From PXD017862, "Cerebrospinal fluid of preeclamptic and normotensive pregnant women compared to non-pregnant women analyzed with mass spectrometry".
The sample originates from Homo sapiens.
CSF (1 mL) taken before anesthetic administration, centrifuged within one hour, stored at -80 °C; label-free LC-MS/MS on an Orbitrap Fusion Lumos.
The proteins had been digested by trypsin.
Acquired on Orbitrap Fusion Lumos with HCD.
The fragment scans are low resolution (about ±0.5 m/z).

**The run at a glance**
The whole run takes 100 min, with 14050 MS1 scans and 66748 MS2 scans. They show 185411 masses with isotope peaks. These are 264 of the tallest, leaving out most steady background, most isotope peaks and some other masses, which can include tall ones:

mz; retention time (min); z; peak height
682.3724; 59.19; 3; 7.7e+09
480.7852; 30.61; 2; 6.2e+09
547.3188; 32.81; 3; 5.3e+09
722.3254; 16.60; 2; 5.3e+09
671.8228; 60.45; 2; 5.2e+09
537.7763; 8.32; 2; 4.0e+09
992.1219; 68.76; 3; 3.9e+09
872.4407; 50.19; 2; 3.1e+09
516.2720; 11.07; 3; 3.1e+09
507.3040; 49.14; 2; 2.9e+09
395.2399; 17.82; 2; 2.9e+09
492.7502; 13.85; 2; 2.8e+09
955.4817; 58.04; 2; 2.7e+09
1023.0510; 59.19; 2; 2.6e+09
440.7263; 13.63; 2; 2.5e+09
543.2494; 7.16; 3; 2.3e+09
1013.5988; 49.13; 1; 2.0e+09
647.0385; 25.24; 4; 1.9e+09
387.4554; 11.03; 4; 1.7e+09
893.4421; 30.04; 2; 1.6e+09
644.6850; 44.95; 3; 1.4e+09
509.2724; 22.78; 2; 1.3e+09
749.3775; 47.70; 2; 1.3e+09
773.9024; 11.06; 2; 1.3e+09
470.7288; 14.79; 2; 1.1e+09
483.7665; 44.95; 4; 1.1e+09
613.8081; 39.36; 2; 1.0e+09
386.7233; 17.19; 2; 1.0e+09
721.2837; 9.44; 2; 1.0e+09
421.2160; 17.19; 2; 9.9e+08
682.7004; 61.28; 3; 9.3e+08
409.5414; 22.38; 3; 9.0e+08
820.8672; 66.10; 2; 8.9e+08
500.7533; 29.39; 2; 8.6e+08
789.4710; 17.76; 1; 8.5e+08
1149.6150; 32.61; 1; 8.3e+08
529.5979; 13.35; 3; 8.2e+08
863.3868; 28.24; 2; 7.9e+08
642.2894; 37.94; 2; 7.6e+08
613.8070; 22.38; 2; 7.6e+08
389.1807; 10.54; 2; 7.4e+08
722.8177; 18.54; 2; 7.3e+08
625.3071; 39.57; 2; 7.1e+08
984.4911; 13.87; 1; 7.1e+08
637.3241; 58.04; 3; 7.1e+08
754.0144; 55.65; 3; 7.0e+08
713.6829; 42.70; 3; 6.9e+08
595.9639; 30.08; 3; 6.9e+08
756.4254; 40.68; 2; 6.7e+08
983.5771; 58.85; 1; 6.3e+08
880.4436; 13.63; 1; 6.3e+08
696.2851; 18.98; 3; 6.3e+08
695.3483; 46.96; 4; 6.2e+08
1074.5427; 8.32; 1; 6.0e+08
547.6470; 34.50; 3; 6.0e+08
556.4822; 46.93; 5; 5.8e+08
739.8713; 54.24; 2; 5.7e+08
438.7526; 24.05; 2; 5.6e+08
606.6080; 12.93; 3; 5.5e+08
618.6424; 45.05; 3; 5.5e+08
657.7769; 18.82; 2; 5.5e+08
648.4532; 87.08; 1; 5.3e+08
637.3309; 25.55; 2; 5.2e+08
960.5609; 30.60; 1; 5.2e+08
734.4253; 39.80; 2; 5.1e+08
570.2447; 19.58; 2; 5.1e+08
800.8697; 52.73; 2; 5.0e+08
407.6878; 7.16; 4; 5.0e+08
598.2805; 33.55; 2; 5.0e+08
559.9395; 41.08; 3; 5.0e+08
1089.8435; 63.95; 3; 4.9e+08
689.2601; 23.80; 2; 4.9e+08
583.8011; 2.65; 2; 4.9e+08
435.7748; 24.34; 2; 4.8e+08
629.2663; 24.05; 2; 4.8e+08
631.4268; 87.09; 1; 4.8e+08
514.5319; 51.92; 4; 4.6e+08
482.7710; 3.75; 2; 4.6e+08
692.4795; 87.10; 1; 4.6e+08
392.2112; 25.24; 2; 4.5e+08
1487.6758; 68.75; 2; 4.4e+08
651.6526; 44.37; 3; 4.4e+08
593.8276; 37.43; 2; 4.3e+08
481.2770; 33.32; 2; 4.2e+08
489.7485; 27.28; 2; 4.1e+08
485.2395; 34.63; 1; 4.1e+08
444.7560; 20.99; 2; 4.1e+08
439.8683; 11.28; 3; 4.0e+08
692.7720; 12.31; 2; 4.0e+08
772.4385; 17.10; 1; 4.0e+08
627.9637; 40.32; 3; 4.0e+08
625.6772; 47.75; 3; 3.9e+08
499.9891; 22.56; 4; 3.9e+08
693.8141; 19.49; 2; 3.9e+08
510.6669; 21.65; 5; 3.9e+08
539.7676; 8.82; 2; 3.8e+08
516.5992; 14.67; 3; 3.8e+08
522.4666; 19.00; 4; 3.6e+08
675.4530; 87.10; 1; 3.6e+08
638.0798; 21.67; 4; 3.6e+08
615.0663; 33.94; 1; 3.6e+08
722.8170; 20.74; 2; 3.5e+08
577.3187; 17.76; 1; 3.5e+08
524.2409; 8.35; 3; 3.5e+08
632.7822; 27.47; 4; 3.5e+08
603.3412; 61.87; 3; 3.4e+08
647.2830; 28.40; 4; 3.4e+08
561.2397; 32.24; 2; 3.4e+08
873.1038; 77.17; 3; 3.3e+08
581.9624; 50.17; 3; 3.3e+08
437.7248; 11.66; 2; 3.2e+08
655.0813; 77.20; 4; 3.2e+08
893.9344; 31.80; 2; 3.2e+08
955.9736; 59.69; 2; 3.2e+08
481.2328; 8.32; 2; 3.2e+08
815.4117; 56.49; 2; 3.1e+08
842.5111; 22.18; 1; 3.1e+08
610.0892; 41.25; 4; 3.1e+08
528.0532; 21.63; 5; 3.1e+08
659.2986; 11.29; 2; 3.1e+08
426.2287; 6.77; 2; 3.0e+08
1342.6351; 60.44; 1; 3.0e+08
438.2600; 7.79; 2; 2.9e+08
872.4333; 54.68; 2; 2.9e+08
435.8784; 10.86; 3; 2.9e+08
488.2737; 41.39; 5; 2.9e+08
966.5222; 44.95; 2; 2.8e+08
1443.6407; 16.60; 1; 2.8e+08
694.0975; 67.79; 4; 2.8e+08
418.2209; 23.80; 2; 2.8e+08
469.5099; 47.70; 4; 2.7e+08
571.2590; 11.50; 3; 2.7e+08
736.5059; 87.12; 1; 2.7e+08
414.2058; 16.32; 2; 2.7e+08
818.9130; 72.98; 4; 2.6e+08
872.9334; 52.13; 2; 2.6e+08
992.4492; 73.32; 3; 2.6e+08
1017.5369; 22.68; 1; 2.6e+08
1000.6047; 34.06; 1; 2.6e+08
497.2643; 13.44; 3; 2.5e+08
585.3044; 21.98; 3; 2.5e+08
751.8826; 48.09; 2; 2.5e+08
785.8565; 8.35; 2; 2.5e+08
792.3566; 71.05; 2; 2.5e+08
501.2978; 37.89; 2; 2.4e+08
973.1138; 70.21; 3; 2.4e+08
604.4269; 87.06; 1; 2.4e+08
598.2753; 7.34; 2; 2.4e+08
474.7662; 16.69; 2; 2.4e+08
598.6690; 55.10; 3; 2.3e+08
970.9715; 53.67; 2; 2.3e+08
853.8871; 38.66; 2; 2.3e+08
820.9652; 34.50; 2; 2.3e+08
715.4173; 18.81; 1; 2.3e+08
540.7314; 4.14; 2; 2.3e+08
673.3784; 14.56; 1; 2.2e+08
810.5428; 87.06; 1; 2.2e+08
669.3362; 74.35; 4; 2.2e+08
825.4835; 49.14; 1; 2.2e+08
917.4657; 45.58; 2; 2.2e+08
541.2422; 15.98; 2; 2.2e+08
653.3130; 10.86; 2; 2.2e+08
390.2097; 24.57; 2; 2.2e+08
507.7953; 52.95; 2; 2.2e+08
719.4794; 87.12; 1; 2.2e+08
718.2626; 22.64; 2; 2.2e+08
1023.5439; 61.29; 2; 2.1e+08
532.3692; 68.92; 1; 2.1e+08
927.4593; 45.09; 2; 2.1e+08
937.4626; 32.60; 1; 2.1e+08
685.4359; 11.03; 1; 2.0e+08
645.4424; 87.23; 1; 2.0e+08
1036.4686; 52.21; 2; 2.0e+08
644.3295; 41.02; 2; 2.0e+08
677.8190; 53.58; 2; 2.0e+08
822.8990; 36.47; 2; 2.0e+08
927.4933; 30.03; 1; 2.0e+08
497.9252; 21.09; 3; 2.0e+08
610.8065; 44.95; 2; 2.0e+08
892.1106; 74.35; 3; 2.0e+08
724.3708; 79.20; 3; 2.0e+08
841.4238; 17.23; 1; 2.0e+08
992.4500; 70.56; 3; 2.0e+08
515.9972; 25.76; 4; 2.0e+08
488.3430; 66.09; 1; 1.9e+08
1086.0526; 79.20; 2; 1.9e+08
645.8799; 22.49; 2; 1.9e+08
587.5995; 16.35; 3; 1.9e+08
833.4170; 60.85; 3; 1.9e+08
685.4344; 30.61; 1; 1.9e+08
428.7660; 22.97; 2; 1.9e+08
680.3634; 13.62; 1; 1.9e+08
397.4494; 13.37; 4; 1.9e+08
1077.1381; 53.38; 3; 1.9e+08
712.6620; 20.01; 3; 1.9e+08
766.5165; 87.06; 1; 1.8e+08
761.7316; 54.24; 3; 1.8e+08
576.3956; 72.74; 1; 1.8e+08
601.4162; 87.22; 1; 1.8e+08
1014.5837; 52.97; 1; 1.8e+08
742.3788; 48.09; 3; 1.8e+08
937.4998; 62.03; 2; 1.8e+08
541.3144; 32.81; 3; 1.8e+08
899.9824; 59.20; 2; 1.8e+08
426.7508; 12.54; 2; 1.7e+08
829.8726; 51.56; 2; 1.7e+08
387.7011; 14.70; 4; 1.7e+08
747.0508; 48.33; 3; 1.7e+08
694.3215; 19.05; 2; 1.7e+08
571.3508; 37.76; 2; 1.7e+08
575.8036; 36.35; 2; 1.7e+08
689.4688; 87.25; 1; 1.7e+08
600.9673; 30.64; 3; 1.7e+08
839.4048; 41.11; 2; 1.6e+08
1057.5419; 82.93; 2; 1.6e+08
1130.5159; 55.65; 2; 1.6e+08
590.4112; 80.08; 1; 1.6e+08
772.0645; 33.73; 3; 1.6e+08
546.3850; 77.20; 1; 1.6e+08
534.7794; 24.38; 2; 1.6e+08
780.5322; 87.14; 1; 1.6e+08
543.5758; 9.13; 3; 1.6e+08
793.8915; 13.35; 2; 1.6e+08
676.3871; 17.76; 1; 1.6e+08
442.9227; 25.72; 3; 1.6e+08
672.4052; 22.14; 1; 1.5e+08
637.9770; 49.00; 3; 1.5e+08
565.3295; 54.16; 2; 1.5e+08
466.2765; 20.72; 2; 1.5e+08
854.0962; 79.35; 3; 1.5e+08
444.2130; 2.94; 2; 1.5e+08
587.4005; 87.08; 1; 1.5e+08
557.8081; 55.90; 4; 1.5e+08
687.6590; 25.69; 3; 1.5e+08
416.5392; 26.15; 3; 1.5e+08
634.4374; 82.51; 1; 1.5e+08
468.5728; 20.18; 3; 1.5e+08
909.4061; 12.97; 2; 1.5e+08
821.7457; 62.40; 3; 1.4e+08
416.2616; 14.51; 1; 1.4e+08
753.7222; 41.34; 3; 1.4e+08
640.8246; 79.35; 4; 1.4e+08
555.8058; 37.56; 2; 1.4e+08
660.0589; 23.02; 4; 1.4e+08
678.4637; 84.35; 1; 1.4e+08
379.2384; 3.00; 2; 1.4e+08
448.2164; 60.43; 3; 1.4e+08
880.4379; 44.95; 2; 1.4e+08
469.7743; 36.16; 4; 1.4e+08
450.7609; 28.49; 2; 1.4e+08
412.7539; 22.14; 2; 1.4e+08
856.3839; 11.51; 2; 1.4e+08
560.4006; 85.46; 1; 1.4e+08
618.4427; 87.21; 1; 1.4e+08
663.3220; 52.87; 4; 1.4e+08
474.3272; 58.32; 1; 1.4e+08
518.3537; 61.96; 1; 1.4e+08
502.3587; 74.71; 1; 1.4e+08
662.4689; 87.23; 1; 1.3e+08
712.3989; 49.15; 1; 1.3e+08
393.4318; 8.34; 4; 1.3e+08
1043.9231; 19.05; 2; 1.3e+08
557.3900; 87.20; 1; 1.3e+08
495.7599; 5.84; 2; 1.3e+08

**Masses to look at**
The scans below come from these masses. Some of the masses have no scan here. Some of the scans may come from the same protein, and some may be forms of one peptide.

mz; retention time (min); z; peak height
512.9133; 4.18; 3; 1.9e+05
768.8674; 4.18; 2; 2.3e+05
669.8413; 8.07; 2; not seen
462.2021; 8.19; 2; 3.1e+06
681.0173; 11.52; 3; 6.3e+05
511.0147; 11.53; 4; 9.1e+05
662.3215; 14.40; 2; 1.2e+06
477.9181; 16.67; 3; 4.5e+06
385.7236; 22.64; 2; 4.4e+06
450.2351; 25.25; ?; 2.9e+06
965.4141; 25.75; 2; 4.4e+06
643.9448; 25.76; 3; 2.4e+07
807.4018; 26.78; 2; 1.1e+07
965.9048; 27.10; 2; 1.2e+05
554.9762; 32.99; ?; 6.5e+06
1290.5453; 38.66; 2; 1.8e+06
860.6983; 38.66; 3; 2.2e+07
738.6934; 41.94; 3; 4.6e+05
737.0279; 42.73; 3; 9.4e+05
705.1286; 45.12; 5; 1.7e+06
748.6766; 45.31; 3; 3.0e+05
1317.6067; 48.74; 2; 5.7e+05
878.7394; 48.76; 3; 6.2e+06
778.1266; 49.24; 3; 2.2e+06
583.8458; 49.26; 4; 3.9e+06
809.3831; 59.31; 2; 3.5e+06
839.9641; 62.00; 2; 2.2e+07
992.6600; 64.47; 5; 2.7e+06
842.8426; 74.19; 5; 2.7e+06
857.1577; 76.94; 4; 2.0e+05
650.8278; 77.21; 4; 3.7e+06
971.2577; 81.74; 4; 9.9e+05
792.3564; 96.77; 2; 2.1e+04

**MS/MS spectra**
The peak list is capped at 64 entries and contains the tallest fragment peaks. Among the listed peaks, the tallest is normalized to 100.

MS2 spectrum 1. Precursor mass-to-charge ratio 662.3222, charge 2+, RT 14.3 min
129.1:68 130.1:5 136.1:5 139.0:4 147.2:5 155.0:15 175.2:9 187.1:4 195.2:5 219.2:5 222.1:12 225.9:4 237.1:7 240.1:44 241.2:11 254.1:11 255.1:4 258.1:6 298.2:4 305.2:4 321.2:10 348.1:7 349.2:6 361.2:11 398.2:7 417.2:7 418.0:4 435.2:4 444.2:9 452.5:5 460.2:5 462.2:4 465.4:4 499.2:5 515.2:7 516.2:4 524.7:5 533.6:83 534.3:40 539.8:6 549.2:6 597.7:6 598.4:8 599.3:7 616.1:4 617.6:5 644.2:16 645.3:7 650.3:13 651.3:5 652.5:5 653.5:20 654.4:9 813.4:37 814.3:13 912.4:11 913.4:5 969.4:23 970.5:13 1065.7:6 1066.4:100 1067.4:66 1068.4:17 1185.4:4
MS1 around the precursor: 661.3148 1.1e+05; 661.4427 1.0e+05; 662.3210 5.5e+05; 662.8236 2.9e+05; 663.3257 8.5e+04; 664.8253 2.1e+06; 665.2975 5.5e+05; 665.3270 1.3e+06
Interpretation: EKPGVYTN[+0.9840]VC[+57.0215]R, probability 75%; else none of these, probability 25%
Source protein: Kallikrein-6 (KLK6, Q92876), if the peptide is right
Interpreted peaks: 175.2 y1, 549.2 y4, 650.3 y5, 813.4 y6, 912.4 y7, 969.4 y8, 1066.4 y9, 533.6 y9++, 258.1 b2, 417.2 y3-NH3, 240.1 b2-H2O, 653.5 precursor-H2O++, 136.1 imm. Y, 651.3 y5 isotope, 814.3 y6 isotope, 913.4 y7 isotope, 970.5 y8 isotope, 1067.4 y9 isotope

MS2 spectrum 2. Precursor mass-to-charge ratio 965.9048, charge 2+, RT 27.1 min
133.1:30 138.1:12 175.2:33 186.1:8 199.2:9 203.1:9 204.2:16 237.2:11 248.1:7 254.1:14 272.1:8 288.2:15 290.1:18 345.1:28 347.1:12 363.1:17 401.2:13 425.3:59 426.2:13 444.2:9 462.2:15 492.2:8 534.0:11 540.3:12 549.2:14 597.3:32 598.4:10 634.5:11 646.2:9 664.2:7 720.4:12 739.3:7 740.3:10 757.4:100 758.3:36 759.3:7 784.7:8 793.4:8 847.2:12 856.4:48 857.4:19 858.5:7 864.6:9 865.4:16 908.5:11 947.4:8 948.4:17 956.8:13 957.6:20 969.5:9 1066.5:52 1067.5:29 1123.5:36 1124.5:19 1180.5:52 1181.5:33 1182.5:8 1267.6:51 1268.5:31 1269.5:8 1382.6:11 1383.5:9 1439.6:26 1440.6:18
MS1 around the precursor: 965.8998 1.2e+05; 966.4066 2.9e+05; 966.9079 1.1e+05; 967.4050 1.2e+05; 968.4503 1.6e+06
Interpretation: DSC[+57.0215]Q[+0.9840]GDSGGPLVC[+57.0215]GDHLR, probability 99%
Source protein: Kallikrein-6 (KLK6, Q92876)
Interpreted peaks: 175.2 y1, 288.2 y2, 425.3 y3, 540.3 y4, 597.3 y5, 757.4 y6, 856.4 y7, 969.5 y8, 1066.5 y9, 534.0 y9++, 1123.5 y10, 1180.5 y11, 1267.6 y12, 634.5 y12++, 1382.6 y13, 1439.6 y14, 720.4 y14++, 784.7 y15++, 908.5 y17++, 203.1 b2, 363.1 b3, 492.2 b4, 549.2 b5, 664.2 b6, 865.4 b9, 739.3 y6-H2O, 740.3 y6-NH3, 345.1 b3-H2O, 646.2 b6-H2O, 847.2 b9-H2O, 956.8 precursor-H2O++, 426.2 y3 isotope, 598.4 y5 isotope, 758.3 y6 isotope, 857.4 y7 isotope, 1067.5 y9 isotope, 1124.5 y10 isotope, 1181.5 y11 isotope, 1268.5 y12 isotope, 1383.5 y13 isotope, 1440.6 y14 isotope

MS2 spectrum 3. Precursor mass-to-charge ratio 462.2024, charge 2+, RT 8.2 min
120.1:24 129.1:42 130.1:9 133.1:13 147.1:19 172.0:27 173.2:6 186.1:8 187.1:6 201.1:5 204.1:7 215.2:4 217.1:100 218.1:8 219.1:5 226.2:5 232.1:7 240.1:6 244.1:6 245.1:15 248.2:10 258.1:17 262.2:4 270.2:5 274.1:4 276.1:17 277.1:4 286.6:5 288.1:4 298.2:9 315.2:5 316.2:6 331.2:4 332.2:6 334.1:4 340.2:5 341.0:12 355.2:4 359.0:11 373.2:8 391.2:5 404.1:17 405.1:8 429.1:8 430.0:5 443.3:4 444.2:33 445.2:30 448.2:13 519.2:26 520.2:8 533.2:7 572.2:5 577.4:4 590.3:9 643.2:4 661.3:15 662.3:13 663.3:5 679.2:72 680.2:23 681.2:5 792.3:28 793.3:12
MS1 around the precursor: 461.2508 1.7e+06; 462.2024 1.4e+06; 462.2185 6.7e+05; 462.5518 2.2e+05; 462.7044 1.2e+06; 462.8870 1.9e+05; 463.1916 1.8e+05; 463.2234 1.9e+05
Interpretation: MLC[+57.0215]AGDEK, probability 99%
Source protein: Kallikrein-6 (KLK6, Q92876)
Interpreted peaks: 147.1 y1, 276.1 y2, 391.2 y3, 448.2 y4, 519.2 y5, 679.2 y6, 340.2 y6++, 792.3 y7, 245.1 b2, 405.1 b3, 533.2 b5, 129.1 y1-H2O, 258.1 y2-H2O, 373.2 y3-H2O, 217.1 a2, 520.2 y5 isotope, 680.2 y6 isotope, 793.3 y7 isotope

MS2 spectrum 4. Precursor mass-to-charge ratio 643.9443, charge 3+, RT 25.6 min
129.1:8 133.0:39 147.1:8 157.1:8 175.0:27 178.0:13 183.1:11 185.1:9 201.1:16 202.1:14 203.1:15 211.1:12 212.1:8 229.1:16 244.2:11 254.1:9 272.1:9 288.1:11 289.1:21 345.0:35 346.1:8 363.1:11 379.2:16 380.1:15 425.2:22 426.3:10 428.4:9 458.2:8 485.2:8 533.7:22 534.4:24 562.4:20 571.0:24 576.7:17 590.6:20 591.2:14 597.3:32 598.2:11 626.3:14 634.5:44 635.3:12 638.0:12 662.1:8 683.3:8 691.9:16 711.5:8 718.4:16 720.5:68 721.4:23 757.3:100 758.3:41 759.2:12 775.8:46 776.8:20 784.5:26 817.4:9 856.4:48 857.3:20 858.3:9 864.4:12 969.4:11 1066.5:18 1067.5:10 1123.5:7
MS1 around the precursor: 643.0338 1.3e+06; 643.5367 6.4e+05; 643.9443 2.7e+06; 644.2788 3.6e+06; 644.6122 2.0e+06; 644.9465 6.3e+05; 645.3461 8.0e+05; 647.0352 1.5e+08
Against scan 2, this peptide measures about 0.98 Da lighter. Recurring here: that scan's y7, y8, y9, y9++, y10, y12++, y14++ and y15++.
Interpretation: DSC[+57.0215]QGDSGGPLVC[+57.0215]GDHLR, probability 99%
Source protein: Kallikrein-6 (KLK6, Q92876)
Interpreted peaks: 288.1 y2, 425.2 y3, 597.3 y5, 757.3 y6, 379.2 y6++, 856.4 y7, 969.4 y8, 485.2 y8++, 1066.5 y9, 533.7 y9++, 1123.5 y10, 562.4 y10++, 591.2 y11++, 634.5 y12++, 691.9 y13++, 720.5 y14++, 784.5 y15++, 864.4 y16++, 203.1 b2, 363.1 b3, 157.1 y1-H2O, 185.1 b2-H2O, 345.0 b3-H2O, 175.0 y1 or a2, 638.0 precursor-H2O+++, 598.2 y5 isotope, 758.3 y6 isotope, 857.3 y7 isotope, 1067.5 y9 isotope

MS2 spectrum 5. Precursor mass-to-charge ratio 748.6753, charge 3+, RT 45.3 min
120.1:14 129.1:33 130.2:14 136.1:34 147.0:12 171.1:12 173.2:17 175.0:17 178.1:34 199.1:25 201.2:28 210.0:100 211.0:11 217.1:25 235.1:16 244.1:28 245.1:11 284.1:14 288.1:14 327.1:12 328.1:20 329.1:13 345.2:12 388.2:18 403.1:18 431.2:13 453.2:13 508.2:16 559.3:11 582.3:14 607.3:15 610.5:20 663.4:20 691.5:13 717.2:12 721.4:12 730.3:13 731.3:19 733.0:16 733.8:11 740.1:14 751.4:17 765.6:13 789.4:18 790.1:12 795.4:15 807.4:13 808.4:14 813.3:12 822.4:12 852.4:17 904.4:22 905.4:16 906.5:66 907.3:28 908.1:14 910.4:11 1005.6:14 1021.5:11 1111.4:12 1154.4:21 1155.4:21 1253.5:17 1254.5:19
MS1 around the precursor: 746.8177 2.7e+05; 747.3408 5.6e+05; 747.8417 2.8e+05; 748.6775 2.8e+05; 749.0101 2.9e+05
Interpretation: ESSEPADFKVDEDGMVYAVR, probability 99%
Source protein: Cadherin-2 (CDH2, P19022)
Interpreted peaks: 175.0 y1, 345.2 y3, 173.2 y3++, 508.2 y4, 607.3 y5, 795.4 y7, 910.4 y8, 1154.4 y10, 1253.5 y11, 691.5 y12++, 822.4 y14++, 906.5 y16++, 217.1 b2, 327.1 y3-H2O, 328.1 y3-NH3, 1021.5 y9-H2O, 120.1 imm. F, 136.1 imm. Y

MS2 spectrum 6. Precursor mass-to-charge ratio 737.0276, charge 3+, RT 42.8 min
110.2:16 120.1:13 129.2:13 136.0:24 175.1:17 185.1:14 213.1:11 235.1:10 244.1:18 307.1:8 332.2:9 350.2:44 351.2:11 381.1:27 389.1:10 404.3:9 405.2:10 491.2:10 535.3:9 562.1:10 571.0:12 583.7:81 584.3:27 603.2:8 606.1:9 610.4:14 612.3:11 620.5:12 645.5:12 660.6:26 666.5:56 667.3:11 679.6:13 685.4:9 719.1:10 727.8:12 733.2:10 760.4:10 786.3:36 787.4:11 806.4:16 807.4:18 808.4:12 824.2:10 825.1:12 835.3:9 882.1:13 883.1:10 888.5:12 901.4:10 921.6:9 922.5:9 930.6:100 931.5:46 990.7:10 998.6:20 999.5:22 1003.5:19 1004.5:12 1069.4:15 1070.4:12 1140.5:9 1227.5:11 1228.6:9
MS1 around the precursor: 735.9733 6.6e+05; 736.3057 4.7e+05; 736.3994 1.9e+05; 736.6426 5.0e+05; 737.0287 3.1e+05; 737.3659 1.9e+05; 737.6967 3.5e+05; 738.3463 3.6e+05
Interpretation: VIHPDYDAASHDQDIMLLR, probability 99%
Source protein: Kallikrein-6 (KLK6, Q92876)
Interpreted peaks: 175.1 y1, 645.5 y5, 760.4 y6, 888.5 y7, 1003.5 y8, 1140.5 y9, 571.0 y9++, 1227.5 y10, 685.4 y12++, 824.2 y14++, 882.1 y15++, 930.6 y16++, 666.5 y17+++, 213.1 b2, 350.2 b3, 1069.4 b10, 535.3 b10++, 332.2 b3-H2O, 185.1 a2, 381.1 y9+++ or y6++, 136.0 imm. Y, 351.2 b3 isotope, 1004.5 y8 isotope, 1070.4 b10 isotope, 1228.6 y10 isotope

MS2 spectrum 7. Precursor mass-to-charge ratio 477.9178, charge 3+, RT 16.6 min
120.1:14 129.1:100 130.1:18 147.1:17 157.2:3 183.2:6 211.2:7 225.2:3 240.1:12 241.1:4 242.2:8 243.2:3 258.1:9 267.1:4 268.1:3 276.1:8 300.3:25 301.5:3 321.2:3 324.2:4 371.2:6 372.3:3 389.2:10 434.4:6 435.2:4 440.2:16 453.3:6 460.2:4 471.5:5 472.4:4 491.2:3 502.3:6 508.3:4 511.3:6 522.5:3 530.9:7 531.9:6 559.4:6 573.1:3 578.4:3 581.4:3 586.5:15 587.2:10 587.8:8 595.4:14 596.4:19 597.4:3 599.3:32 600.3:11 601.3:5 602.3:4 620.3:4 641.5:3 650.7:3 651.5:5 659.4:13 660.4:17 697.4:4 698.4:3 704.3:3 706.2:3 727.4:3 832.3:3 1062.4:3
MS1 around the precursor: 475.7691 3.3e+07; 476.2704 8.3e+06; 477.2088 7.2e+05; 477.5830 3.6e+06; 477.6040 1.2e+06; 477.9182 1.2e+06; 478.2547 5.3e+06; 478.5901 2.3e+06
Interpretation: EQEKSYMKFLK at M+1, probability 95%
Source protein: Pericentriolar material 1 protein (PCM1, Q15154)
Interpreted peaks: 147.1 y1, 587.2 y9++, 651.5 y10++, 258.1 b2, 586.5 b9++, 129.1 y1-H2O, 242.2 y2-H2O, 389.2 y3-H2O, 300.3 y7-H2O+++, 240.1 b2-H2O, 120.1 imm. F

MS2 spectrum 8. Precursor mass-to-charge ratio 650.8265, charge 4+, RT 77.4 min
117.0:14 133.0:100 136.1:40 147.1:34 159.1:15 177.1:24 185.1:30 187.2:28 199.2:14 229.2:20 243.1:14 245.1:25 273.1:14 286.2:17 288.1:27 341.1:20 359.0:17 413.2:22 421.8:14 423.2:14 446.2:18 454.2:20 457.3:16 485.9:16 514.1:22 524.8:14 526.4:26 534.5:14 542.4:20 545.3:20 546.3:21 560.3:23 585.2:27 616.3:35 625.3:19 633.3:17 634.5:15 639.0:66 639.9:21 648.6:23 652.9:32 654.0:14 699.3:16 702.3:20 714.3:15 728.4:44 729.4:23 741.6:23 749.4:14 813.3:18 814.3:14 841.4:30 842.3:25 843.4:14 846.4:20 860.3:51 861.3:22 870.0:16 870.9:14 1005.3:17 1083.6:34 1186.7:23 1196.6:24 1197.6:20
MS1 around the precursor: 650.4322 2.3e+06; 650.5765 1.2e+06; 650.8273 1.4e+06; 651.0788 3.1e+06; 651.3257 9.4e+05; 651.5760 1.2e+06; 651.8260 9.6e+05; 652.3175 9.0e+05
Interpretation: KTEEAGDEIETFGLGVTYEQALAK at M+1, probability 60%; else none of these, probability 40%
Source protein: Microtubule-associated protein 2 (MAP2, P11137), if the peptide is right
Interpreted peaks: 147.1 y1, 625.3 y12++, 699.3 y13++, 749.4 y14++, 359.0 b3, 616.3 b6, 860.3 b8, 341.1 b3-H2O, 714.3 b7-NH3, 136.1 imm. Y, 861.3 b8 isotope

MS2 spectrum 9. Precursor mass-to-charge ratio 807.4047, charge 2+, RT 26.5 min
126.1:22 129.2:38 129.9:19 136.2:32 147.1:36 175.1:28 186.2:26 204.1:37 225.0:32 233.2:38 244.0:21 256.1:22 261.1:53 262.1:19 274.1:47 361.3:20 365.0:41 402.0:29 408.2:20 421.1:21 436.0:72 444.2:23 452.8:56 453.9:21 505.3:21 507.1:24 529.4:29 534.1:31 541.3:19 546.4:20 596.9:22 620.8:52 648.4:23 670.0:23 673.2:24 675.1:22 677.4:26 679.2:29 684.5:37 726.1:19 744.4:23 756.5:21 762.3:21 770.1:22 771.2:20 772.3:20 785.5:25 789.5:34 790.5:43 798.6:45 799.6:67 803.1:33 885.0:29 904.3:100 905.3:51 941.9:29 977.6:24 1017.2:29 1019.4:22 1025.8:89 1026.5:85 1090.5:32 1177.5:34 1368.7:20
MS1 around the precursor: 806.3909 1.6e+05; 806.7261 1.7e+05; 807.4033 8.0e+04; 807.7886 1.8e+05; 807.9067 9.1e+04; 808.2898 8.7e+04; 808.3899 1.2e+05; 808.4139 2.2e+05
Interpretation: FLIYAQ[+0.9840]DKETQEK, probability 95%
Source protein: Cadherin-2 (CDH2, P19022)
Interpreted peaks: 147.1 y1, 505.3 y4, 762.3 y6, 620.8 y10++, 677.4 y11++, 261.1 b2, 670.0 b11++, 129.2 y1-H2O, 744.4 y6-H2O, 233.2 a2, 798.6 precursor-H2O++, 136.2 imm. Y

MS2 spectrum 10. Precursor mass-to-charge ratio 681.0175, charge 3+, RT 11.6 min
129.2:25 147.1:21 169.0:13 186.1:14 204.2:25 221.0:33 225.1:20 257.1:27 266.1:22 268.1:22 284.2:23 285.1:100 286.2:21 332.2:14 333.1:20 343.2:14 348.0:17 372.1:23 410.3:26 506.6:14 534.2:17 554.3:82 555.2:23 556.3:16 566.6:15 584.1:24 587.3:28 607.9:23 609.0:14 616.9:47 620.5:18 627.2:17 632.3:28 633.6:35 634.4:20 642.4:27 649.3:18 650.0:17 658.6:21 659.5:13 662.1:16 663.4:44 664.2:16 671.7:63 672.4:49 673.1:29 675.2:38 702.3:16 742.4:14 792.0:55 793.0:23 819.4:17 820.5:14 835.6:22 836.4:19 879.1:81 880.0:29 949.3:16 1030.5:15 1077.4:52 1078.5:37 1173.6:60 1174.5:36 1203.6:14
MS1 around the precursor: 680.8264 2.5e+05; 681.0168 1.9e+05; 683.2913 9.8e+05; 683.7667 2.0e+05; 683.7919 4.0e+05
Interpretation: FHSSPALQPAADHKPGPGAR, probability 90%
Source protein: Mannosyl-oligosaccharide 1,2-alpha-mannosidase IA (MAN1A1, P33908)
Interpreted peaks: 554.3 y6, 819.4 y8, 410.3 y8++, 1173.6 y12, 587.3 y12++, 792.0 y16++, 835.6 y17++, 879.1 y18++, 632.3 y19+++, 285.1 b2, 372.1 b3, 627.2 b6, 257.1 a2, 675.2 precursor-H2O+++, 555.2 y6 isotope, 1174.5 y12 isotope

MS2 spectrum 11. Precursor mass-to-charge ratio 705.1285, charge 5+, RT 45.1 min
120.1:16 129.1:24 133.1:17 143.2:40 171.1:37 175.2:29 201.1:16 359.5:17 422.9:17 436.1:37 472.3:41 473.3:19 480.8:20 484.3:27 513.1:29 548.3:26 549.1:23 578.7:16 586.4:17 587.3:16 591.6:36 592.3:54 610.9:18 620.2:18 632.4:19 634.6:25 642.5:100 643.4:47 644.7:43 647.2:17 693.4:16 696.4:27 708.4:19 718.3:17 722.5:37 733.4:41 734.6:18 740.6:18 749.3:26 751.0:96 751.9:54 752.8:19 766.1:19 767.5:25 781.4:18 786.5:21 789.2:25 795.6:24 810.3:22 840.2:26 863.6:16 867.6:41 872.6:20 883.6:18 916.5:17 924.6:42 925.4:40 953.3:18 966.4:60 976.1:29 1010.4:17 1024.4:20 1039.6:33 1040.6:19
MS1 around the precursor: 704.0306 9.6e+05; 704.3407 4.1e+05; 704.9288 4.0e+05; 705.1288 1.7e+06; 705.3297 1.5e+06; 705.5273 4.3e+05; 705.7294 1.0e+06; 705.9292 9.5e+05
Interpretation: GLTEGLHGFHVHEFGDN[+0.9840]TAGC[+57.0215]TSAGPHFNPLSR at M+1, probability 90%
Source protein: Superoxide dismutase [Cu-Zn] (SOD1, P00441)
Interpreted peaks: 175.2 y1, 472.3 y4, 586.4 y5, 733.4 y6, 484.3 y8++, 1024.4 y9, 513.1 y9++, 548.3 y10++, 642.5 y12++, 722.5 y13++, 751.0 y14++, 171.1 b2, 708.4 b7, 781.4 b14++, 867.6 b16++, 1039.6 b20++, 966.4 b18-H2O++, 143.2 a2, 120.1 imm. F, 734.6 y6 isotope

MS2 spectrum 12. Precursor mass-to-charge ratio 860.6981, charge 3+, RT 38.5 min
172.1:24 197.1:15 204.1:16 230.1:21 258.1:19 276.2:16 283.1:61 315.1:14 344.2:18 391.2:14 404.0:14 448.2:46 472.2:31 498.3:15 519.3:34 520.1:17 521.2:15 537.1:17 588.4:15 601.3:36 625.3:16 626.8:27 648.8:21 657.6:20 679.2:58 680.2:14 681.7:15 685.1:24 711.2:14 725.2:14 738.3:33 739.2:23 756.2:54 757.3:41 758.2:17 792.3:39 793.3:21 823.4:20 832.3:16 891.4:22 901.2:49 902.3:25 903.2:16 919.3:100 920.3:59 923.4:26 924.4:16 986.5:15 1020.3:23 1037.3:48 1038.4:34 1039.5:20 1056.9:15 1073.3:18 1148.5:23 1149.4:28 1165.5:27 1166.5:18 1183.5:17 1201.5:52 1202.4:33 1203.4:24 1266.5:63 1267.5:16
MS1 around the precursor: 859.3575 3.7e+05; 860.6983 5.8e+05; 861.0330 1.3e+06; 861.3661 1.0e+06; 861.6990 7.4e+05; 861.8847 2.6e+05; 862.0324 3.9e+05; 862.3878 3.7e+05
Against scan 3, this peptide measures about 1656.68 Da heavier. The peaks in common include that scan's y2, y3, y4, y6 and y7.
Interpretation: EEC[+57.0215]EHAYPGQITQNMLC[+57.0215]AGDEK, probability 99%
Source protein: Kallikrein-6 (KLK6, Q92876)
Interpreted peaks: 276.2 y2, 391.2 y3, 448.2 y4, 679.2 y6, 792.3 y7, 923.4 y8, 1037.3 y9, 1165.5 y10, 1266.5 y11, 685.1 b5, 756.2 b6, 919.3 b7, 1073.3 b9, 537.1 b9++, 1201.5 b10, 601.3 b10++, 258.1 y2-H2O, 1020.3 y9-NH3, 901.2 b7-H2O, 648.8 b11-H2O++, 519.3 y9++ or y5, 680.2 y6 isotope, 793.3 y7 isotope, 902.3 b7-H2O isotope, 920.3 b7 isotope, 924.4 y8 isotope, 1038.4 y9 isotope, 1166.5 y10 isotope, 1202.4 b10 isotope, 1267.5 y11 isotope

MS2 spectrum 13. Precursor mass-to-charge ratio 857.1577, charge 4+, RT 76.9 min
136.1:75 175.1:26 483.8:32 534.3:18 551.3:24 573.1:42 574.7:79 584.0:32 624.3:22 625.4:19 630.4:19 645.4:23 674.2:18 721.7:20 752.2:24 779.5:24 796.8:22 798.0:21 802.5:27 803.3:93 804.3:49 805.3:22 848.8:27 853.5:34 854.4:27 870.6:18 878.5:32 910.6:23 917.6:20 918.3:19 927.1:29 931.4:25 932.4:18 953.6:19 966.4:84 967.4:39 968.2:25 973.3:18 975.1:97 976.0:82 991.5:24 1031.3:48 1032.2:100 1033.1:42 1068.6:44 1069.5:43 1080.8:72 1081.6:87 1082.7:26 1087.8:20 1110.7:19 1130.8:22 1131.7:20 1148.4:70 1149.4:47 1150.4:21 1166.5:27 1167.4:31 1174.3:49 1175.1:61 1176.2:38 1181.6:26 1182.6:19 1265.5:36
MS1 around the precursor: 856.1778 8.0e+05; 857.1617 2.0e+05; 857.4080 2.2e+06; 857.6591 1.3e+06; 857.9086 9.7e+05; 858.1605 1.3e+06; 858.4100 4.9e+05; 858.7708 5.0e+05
Interpretation: unknown

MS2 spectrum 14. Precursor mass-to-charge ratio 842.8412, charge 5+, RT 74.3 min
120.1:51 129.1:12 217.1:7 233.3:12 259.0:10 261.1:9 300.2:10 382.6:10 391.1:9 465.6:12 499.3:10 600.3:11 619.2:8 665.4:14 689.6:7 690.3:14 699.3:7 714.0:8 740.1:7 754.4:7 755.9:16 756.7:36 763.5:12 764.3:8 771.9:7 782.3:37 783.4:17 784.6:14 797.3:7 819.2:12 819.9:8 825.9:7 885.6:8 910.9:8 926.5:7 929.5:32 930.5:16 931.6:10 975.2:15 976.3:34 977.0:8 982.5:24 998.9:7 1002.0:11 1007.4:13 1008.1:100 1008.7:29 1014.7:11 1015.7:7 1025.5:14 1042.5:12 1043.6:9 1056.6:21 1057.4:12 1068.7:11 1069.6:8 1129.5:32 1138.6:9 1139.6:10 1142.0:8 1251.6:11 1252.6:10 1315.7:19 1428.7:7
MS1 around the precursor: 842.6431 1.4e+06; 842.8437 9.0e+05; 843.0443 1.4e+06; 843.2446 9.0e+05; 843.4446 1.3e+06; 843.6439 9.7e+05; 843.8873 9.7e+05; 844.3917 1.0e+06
Interpretation: RTVAAPSVFIFPPSDEQLKSGTASVVC[+57.0215]LLNNFYPREAK at M+1, probability 50%; else RTVAAPSVFIFPPSDEQLKSGTASVVC[+57.0215]LLNN[+0.9840]FYPREAK, probability 15%; else RTVAAPSVFIFPPSDEQ[+0.9840]LKSGTASVVC[+57.0215]LLNNFYPREAK, probability 10%; else RTVAAPSVFIFPPSDEQLKSGTASVVC[+57.0215]LLN[+0.9840]NFYPREAK, probability 5%; else none of these, probability 20%
Source protein: Immunoglobulin kappa constant (IGKC, P01834)
Interpreted peaks, taking the likeliest candidate: 600.3 y5, 763.5 y6, 1138.6 y9, 1251.6 y10, 975.2 y26+++, 499.3 b5, 782.3 b8, 929.5 b9, 465.6 b9++, 1007.4 y8-NH3, 665.4 b7-H2O, 1025.5 b10-NH3, 754.4 a8, 1014.7 a10, 129.1 a1 or y1-H2O, 1042.5 b10 or b19++, 1056.6 y28+++ or b30-H2O+++, 120.1 imm. F, 764.3 y6 isotope, 783.4 b8 isotope, 930.5 b9 isotope, 1252.6 y10 isotope

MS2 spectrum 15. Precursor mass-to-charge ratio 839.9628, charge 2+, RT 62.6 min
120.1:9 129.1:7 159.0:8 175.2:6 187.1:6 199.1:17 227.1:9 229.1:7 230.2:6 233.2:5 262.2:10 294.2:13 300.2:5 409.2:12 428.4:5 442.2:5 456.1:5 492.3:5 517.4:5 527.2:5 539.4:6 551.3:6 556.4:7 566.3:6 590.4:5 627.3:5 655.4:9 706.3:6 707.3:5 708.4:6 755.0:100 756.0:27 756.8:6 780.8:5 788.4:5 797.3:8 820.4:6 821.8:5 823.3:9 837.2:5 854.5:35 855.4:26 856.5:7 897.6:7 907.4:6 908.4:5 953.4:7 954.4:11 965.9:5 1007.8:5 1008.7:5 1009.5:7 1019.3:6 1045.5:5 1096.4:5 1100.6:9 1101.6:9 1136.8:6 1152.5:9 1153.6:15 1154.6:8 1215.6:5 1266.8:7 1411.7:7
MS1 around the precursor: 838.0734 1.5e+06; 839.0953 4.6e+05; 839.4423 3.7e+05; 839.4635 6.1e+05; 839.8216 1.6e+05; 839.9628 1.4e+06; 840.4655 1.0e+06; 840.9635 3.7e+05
Interpretation: GLPPVDFVPPIGVESR, probability 99%
Source protein: Mannosyl-oligosaccharide 1,2-alpha-mannosidase IA (MAN1A1, P33908)
Interpreted peaks: 175.2 y1, 262.2 y2, 854.5 y8, 1100.6 y10, 1215.6 y11, 1411.7 y13, 706.3 y13++, 755.0 y14++, 708.4 b7-H2O, 551.3 a6, 120.1 imm. F

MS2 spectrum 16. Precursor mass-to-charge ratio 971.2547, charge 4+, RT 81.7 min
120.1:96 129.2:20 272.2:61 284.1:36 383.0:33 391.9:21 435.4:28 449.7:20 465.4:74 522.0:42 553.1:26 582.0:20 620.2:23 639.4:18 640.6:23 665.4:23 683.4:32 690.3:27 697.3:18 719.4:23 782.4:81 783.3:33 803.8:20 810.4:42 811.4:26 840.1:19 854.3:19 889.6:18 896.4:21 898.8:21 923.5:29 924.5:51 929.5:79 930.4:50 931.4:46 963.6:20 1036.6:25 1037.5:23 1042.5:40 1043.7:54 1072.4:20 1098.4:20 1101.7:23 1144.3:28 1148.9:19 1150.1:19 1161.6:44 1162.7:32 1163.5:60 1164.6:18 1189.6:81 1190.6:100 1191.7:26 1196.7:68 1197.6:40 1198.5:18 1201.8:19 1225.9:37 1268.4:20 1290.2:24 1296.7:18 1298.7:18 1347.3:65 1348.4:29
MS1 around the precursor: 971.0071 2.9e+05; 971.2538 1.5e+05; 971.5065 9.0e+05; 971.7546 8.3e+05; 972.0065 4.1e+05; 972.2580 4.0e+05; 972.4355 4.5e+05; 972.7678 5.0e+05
Interpretation: RTVAAPSVFIFPPSDEQLKSGTASVVC[+57.0215]LLNN[+0.9840]FYPR, probability 85%; else RTVAAPSVFIFPPSDEQLKSGTASVVC[+57.0215]LLN[+0.9840]NFYPR, probability 5%; else RTVAAPSVFIFPPSDEQ[+0.9840]LKSGTASVVC[+57.0215]LLNNFYPR, probability 5%
Too few site-determining ions to place the modification firmly.
Source protein: Immunoglobulin kappa constant (IGKC, P01834)
Interpreted peaks, taking the likeliest candidate: 272.2 y2, 697.3 y5, 924.5 y7, 1197.6 y9, 1296.7 y10, 1148.9 y20++, 1298.7 y23++, 1347.3 y24++, 898.8 y24+++, 683.4 b7, 782.4 b8, 391.9 b8++, 929.5 b9, 465.4 b9++, 522.0 b10++, 1189.6 b11, 665.4 b7-H2O, 129.2 a1, 1042.5 b19++ or b10, 120.1 imm. F, 783.3 b8 isotope, 930.4 b9 isotope, 1198.5 y9 isotope

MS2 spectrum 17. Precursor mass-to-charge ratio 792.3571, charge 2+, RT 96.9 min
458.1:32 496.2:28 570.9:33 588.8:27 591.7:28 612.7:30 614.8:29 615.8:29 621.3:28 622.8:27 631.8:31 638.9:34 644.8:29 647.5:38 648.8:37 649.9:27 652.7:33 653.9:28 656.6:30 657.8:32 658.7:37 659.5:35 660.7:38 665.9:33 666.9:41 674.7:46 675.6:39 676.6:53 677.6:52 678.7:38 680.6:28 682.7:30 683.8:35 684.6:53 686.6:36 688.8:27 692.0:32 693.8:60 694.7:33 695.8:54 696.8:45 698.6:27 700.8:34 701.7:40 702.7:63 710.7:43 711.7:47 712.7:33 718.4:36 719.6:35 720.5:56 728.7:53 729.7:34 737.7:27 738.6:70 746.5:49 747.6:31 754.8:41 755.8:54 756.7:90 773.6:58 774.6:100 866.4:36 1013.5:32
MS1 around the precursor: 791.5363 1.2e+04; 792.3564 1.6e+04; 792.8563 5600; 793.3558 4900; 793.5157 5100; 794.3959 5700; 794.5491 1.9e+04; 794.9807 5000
Interpretation: no confident match

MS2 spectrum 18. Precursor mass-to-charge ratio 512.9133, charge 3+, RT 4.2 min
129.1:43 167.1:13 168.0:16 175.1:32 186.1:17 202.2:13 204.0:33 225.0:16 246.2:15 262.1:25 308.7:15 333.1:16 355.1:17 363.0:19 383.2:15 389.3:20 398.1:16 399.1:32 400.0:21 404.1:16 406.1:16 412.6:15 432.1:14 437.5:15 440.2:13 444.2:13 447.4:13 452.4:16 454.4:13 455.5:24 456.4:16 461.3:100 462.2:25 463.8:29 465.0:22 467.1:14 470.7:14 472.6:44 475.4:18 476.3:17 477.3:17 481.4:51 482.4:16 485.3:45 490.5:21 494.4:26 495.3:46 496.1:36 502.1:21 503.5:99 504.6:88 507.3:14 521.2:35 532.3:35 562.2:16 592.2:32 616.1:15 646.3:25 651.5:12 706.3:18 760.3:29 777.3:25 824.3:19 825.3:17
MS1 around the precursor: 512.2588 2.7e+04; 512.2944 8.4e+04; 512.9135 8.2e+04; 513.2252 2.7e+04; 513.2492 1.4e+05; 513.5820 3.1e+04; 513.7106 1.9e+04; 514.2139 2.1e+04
Interpretation: HGPASAANANNAGAASR, probability 99%
Source protein: V-set and transmembrane domain-containing protein 2B (VSTM2B, A6NLU5)
Interpreted peaks: 175.1 y1, 262.1 y2, 333.1 y3, 404.1 y4, 461.3 y5, 532.3 y6, 646.3 y7, 760.3 y8, 521.2 b6, 592.2 b7, 706.3 b8, 777.3 b9, 389.3 b9++, 503.5 b11++, 444.2 y5-NH3, 167.1 a2 or y3++, 462.2 y5 isotope

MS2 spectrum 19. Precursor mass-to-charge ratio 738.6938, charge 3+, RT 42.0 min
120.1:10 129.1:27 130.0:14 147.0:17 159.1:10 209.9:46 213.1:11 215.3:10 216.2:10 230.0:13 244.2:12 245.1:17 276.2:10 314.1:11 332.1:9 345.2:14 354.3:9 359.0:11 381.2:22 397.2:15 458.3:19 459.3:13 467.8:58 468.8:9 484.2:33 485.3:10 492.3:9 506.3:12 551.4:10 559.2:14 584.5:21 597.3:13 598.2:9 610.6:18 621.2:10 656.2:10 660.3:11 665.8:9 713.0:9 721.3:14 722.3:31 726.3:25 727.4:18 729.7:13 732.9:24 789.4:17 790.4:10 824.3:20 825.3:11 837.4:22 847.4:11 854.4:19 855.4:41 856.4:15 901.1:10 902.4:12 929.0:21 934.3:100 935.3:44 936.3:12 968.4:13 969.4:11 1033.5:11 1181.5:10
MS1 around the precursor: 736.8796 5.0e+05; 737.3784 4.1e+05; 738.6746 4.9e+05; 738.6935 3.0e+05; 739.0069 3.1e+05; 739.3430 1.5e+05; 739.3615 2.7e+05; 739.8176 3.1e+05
Interpretation: SKELTTEIDN[+0.9840]NIEQ[+0.9840]ISSYK, probability 45%; else SKELTTEIDNN[+0.9840]IEQ[+0.9840]ISSYK, probability 45%
Too few site-determining ions to place the modification firmly.
Source protein: Keratin, type I cytoskeletal 10 (KRT10, P13645) (or a close relative), a common contaminant
Interpreted peaks, taking the likeliest candidate: 147.0 y1, 397.2 y3, 484.2 y4, 597.3 y5, 726.3 y6, 855.4 y7, 968.4 y8, 345.2 b3, 458.3 b4, 660.3 b6, 789.4 b7, 902.4 b8, 129.1 y1-H2O, 837.4 y7-H2O, 732.9 precursor-H2O+++, 485.3 y4 isotope, 790.4 b7 isotope, 856.4 y7 isotope

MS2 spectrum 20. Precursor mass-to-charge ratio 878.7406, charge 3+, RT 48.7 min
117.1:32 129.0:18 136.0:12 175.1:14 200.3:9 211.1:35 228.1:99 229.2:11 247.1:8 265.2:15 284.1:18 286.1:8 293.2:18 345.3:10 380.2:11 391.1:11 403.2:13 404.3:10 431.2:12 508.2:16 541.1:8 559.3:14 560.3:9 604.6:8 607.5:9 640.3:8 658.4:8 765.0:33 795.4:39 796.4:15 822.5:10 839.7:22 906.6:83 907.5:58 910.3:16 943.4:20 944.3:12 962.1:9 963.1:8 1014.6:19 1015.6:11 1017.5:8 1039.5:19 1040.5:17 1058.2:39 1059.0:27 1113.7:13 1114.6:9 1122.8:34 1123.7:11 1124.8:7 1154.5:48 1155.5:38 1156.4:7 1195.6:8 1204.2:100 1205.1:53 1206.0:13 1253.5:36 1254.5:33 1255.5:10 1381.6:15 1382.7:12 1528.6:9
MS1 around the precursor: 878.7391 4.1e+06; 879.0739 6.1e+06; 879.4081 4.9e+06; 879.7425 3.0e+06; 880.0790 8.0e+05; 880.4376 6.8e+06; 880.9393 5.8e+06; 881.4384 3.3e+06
Against scan 5, this peptide measures about 390.20 Da heavier. Recurring here: that scan's y1, y3, y4, y7, y8, y10, y14++ and y16++.
Interpretation: VQYESSEPADFKVDEDGMVYAVR, probability 99%
Source protein: Cadherin-2 (CDH2, P19022)
Interpreted peaks: 175.1 y1, 345.3 y3, 508.2 y4, 795.4 y7, 910.3 y8, 1039.5 y9, 1154.5 y10, 1528.6 y13, 765.0 y13++, 822.5 y14++, 906.6 y16++, 604.6 y16+++, 1058.2 y19++, 1122.8 y20++, 1204.2 y21++, 228.1 b2, 391.1 b3, 962.1 y17-H2O++, 1113.7 y20-H2O++, 211.1 b2-NH3, 1014.6 y18++ or b18++, 1253.5 y11 or b11, 1381.6 y12 or b12, 136.0 imm. Y, 796.4 y7 isotope, 1155.5 y10 isotope

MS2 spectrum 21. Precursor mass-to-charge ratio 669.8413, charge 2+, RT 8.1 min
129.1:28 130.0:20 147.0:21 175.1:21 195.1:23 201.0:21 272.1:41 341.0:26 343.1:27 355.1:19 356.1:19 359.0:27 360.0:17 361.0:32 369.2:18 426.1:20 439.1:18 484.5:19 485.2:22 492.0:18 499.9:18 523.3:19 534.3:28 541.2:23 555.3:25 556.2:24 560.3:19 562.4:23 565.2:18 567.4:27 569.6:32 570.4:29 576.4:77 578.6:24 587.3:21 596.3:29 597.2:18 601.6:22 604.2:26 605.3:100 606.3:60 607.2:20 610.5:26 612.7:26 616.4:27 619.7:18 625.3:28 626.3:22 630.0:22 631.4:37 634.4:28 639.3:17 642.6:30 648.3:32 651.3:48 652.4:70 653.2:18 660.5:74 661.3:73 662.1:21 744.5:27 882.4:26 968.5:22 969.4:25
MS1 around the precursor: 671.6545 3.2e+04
Interpretation: AEAVSHIQSSGPR, probability 98%
Source protein: V-set and transmembrane domain-containing protein 2B (VSTM2B, A6NLU5)
Interpreted peaks: 175.1 y1, 631.4 y6, 744.5 y7, 968.5 y9, 569.6 y11++, 634.4 y12++, 201.0 b2, 272.1 y2 or b3, 534.3 y10++ or b11++, 660.5 precursor-H2O++

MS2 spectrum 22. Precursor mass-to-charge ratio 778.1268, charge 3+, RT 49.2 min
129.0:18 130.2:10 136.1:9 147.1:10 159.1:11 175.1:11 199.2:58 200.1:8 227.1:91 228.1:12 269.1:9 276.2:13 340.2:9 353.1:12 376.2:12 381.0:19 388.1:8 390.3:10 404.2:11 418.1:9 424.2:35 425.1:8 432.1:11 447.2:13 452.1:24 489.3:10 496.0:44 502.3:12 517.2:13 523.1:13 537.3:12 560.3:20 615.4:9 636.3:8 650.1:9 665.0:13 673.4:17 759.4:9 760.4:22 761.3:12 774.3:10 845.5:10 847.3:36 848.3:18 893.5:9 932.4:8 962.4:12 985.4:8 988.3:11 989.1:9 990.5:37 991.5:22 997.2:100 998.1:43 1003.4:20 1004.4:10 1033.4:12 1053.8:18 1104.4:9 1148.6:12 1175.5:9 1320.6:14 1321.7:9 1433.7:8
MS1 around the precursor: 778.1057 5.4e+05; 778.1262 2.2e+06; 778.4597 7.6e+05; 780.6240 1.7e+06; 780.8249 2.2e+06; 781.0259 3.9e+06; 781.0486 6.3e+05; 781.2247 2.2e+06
Interpretation: LLIPGNYKLTASAPGYLAITKK, probability 99%
Source protein: Carboxypeptidase E (CPE, P16870)
Interpreted peaks: 147.1 y1, 376.2 y3, 489.3 y4, 560.3 y5, 673.4 y6, 893.5 y8, 447.2 y8++, 990.5 y9, 496.0 y9++, 1148.6 y11, 1320.6 y13, 1433.7 y14, 997.2 y19++, 1053.8 y20++, 227.1 b2, 340.2 b3, 636.3 b12++, 129.0 y1-H2O, 199.2 a2, 136.1 imm. Y, 991.5 y9 isotope, 1321.7 y13 isotope

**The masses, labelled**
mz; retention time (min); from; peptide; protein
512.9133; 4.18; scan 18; HGPASAANANNAGAASR; VSTM2B
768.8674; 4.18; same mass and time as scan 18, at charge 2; HGPASAANANNAGAASR; VSTM2B
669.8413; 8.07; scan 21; AEAVSHIQSSGPR; VSTM2B
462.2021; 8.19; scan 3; MLC[+57.0215]AGDEK; KLK6
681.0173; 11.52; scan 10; FHSSPALQPAADHKPGPGAR; MAN1A1
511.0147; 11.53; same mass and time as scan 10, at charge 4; FHSSPALQPAADHKPGPGAR; MAN1A1
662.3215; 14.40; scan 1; EKPGVYTN[+0.9840]VC[+57.0215]R (uncertain); KLK6, if the peptide is right
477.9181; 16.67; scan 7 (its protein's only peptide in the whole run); EQEKSYMKFLK at M+1; PCM1 (rests on one peptide)
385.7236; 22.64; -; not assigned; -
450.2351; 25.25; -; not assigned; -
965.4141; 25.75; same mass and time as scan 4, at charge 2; DSC[+57.0215]QGDSGGPLVC[+57.0215]GDHLR; KLK6
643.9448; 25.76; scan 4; DSC[+57.0215]QGDSGGPLVC[+57.0215]GDHLR; KLK6
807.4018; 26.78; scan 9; FLIYAQ[+0.9840]DKETQEK; CDH2
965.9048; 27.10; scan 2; DSC[+57.0215]Q[+0.9840]GDSGGPLVC[+57.0215]GDHLR; KLK6
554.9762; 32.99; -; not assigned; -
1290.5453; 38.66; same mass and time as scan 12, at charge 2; EEC[+57.0215]EHAYPGQITQNMLC[+57.0215]AGDEK; KLK6
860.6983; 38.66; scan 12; EEC[+57.0215]EHAYPGQITQNMLC[+57.0215]AGDEK; KLK6
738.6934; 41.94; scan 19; SKELTTEIDN[+0.9840]NIEQ[+0.9840]ISSYK (site uncertain); KRT10 (or a close relative), a contaminant
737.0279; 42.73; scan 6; VIHPDYDAASHDQDIMLLR; KLK6
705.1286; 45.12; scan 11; GLTEGLHGFHVHEFGDN[+0.9840]TAGC[+57.0215]TSAGPHFNPLSR at M+1; SOD1
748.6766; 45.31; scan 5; ESSEPADFKVDEDGMVYAVR; CDH2
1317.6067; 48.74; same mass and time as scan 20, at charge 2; VQYESSEPADFKVDEDGMVYAVR; CDH2
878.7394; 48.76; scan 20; VQYESSEPADFKVDEDGMVYAVR; CDH2
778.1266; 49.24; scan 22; LLIPGNYKLTASAPGYLAITKK; CPE
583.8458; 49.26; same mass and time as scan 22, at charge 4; LLIPGNYKLTASAPGYLAITKK; CPE
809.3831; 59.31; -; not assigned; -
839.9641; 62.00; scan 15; GLPPVDFVPPIGVESR; MAN1A1
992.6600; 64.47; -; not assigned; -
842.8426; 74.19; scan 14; RTVAAPSVFIFPPSDEQLKSGTASVVC[+57.0215]LLNNFYPREAK at M+1 (modification uncertain); IGKC
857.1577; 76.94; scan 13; not assigned; -
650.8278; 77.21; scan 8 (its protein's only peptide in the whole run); KTEEAGDEIETFGLGVTYEQALAK at M+1 (uncertain); MAP2, if the peptide is right (rests on one peptide)
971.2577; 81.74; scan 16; RTVAAPSVFIFPPSDEQLKSGTASVVC[+57.0215]LLNN[+0.9840]FYPR (site uncertain); IGKC
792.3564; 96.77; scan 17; not assigned; -

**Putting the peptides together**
- Scans 2, 3, 4, 6 and 12: 4 peptides of Kallikrein-6 (KLK6, Q92876). These scans cover residues 93-111, 166-187 and 191-208 of its 244 residues. Scan 1 may belong here too.
- Scans 5, 9 and 20: 3 peptides of Cadherin-2 (CDH2, P19022). These scans cover residues 69-91 and 102-114 of its 906 residues.
- Scans 10 and 15: 2 peptides of Mannosyl-oligosaccharide 1,2-alpha-mannosidase IA (MAN1A1, P33908). These scans cover residues 74-93 and 170-185 of its 653 residues.
- Scans 14 and 16: 2 peptides of Immunoglobulin kappa constant (IGKC, P01834). These scans cover residues 1-38 of its 107 residues.
- Scans 18 and 21: 2 peptides of V-set and transmembrane domain-containing protein 2B (VSTM2B, A6NLU5). These scans cover residues 160-172 and 174-190 of its 285 residues.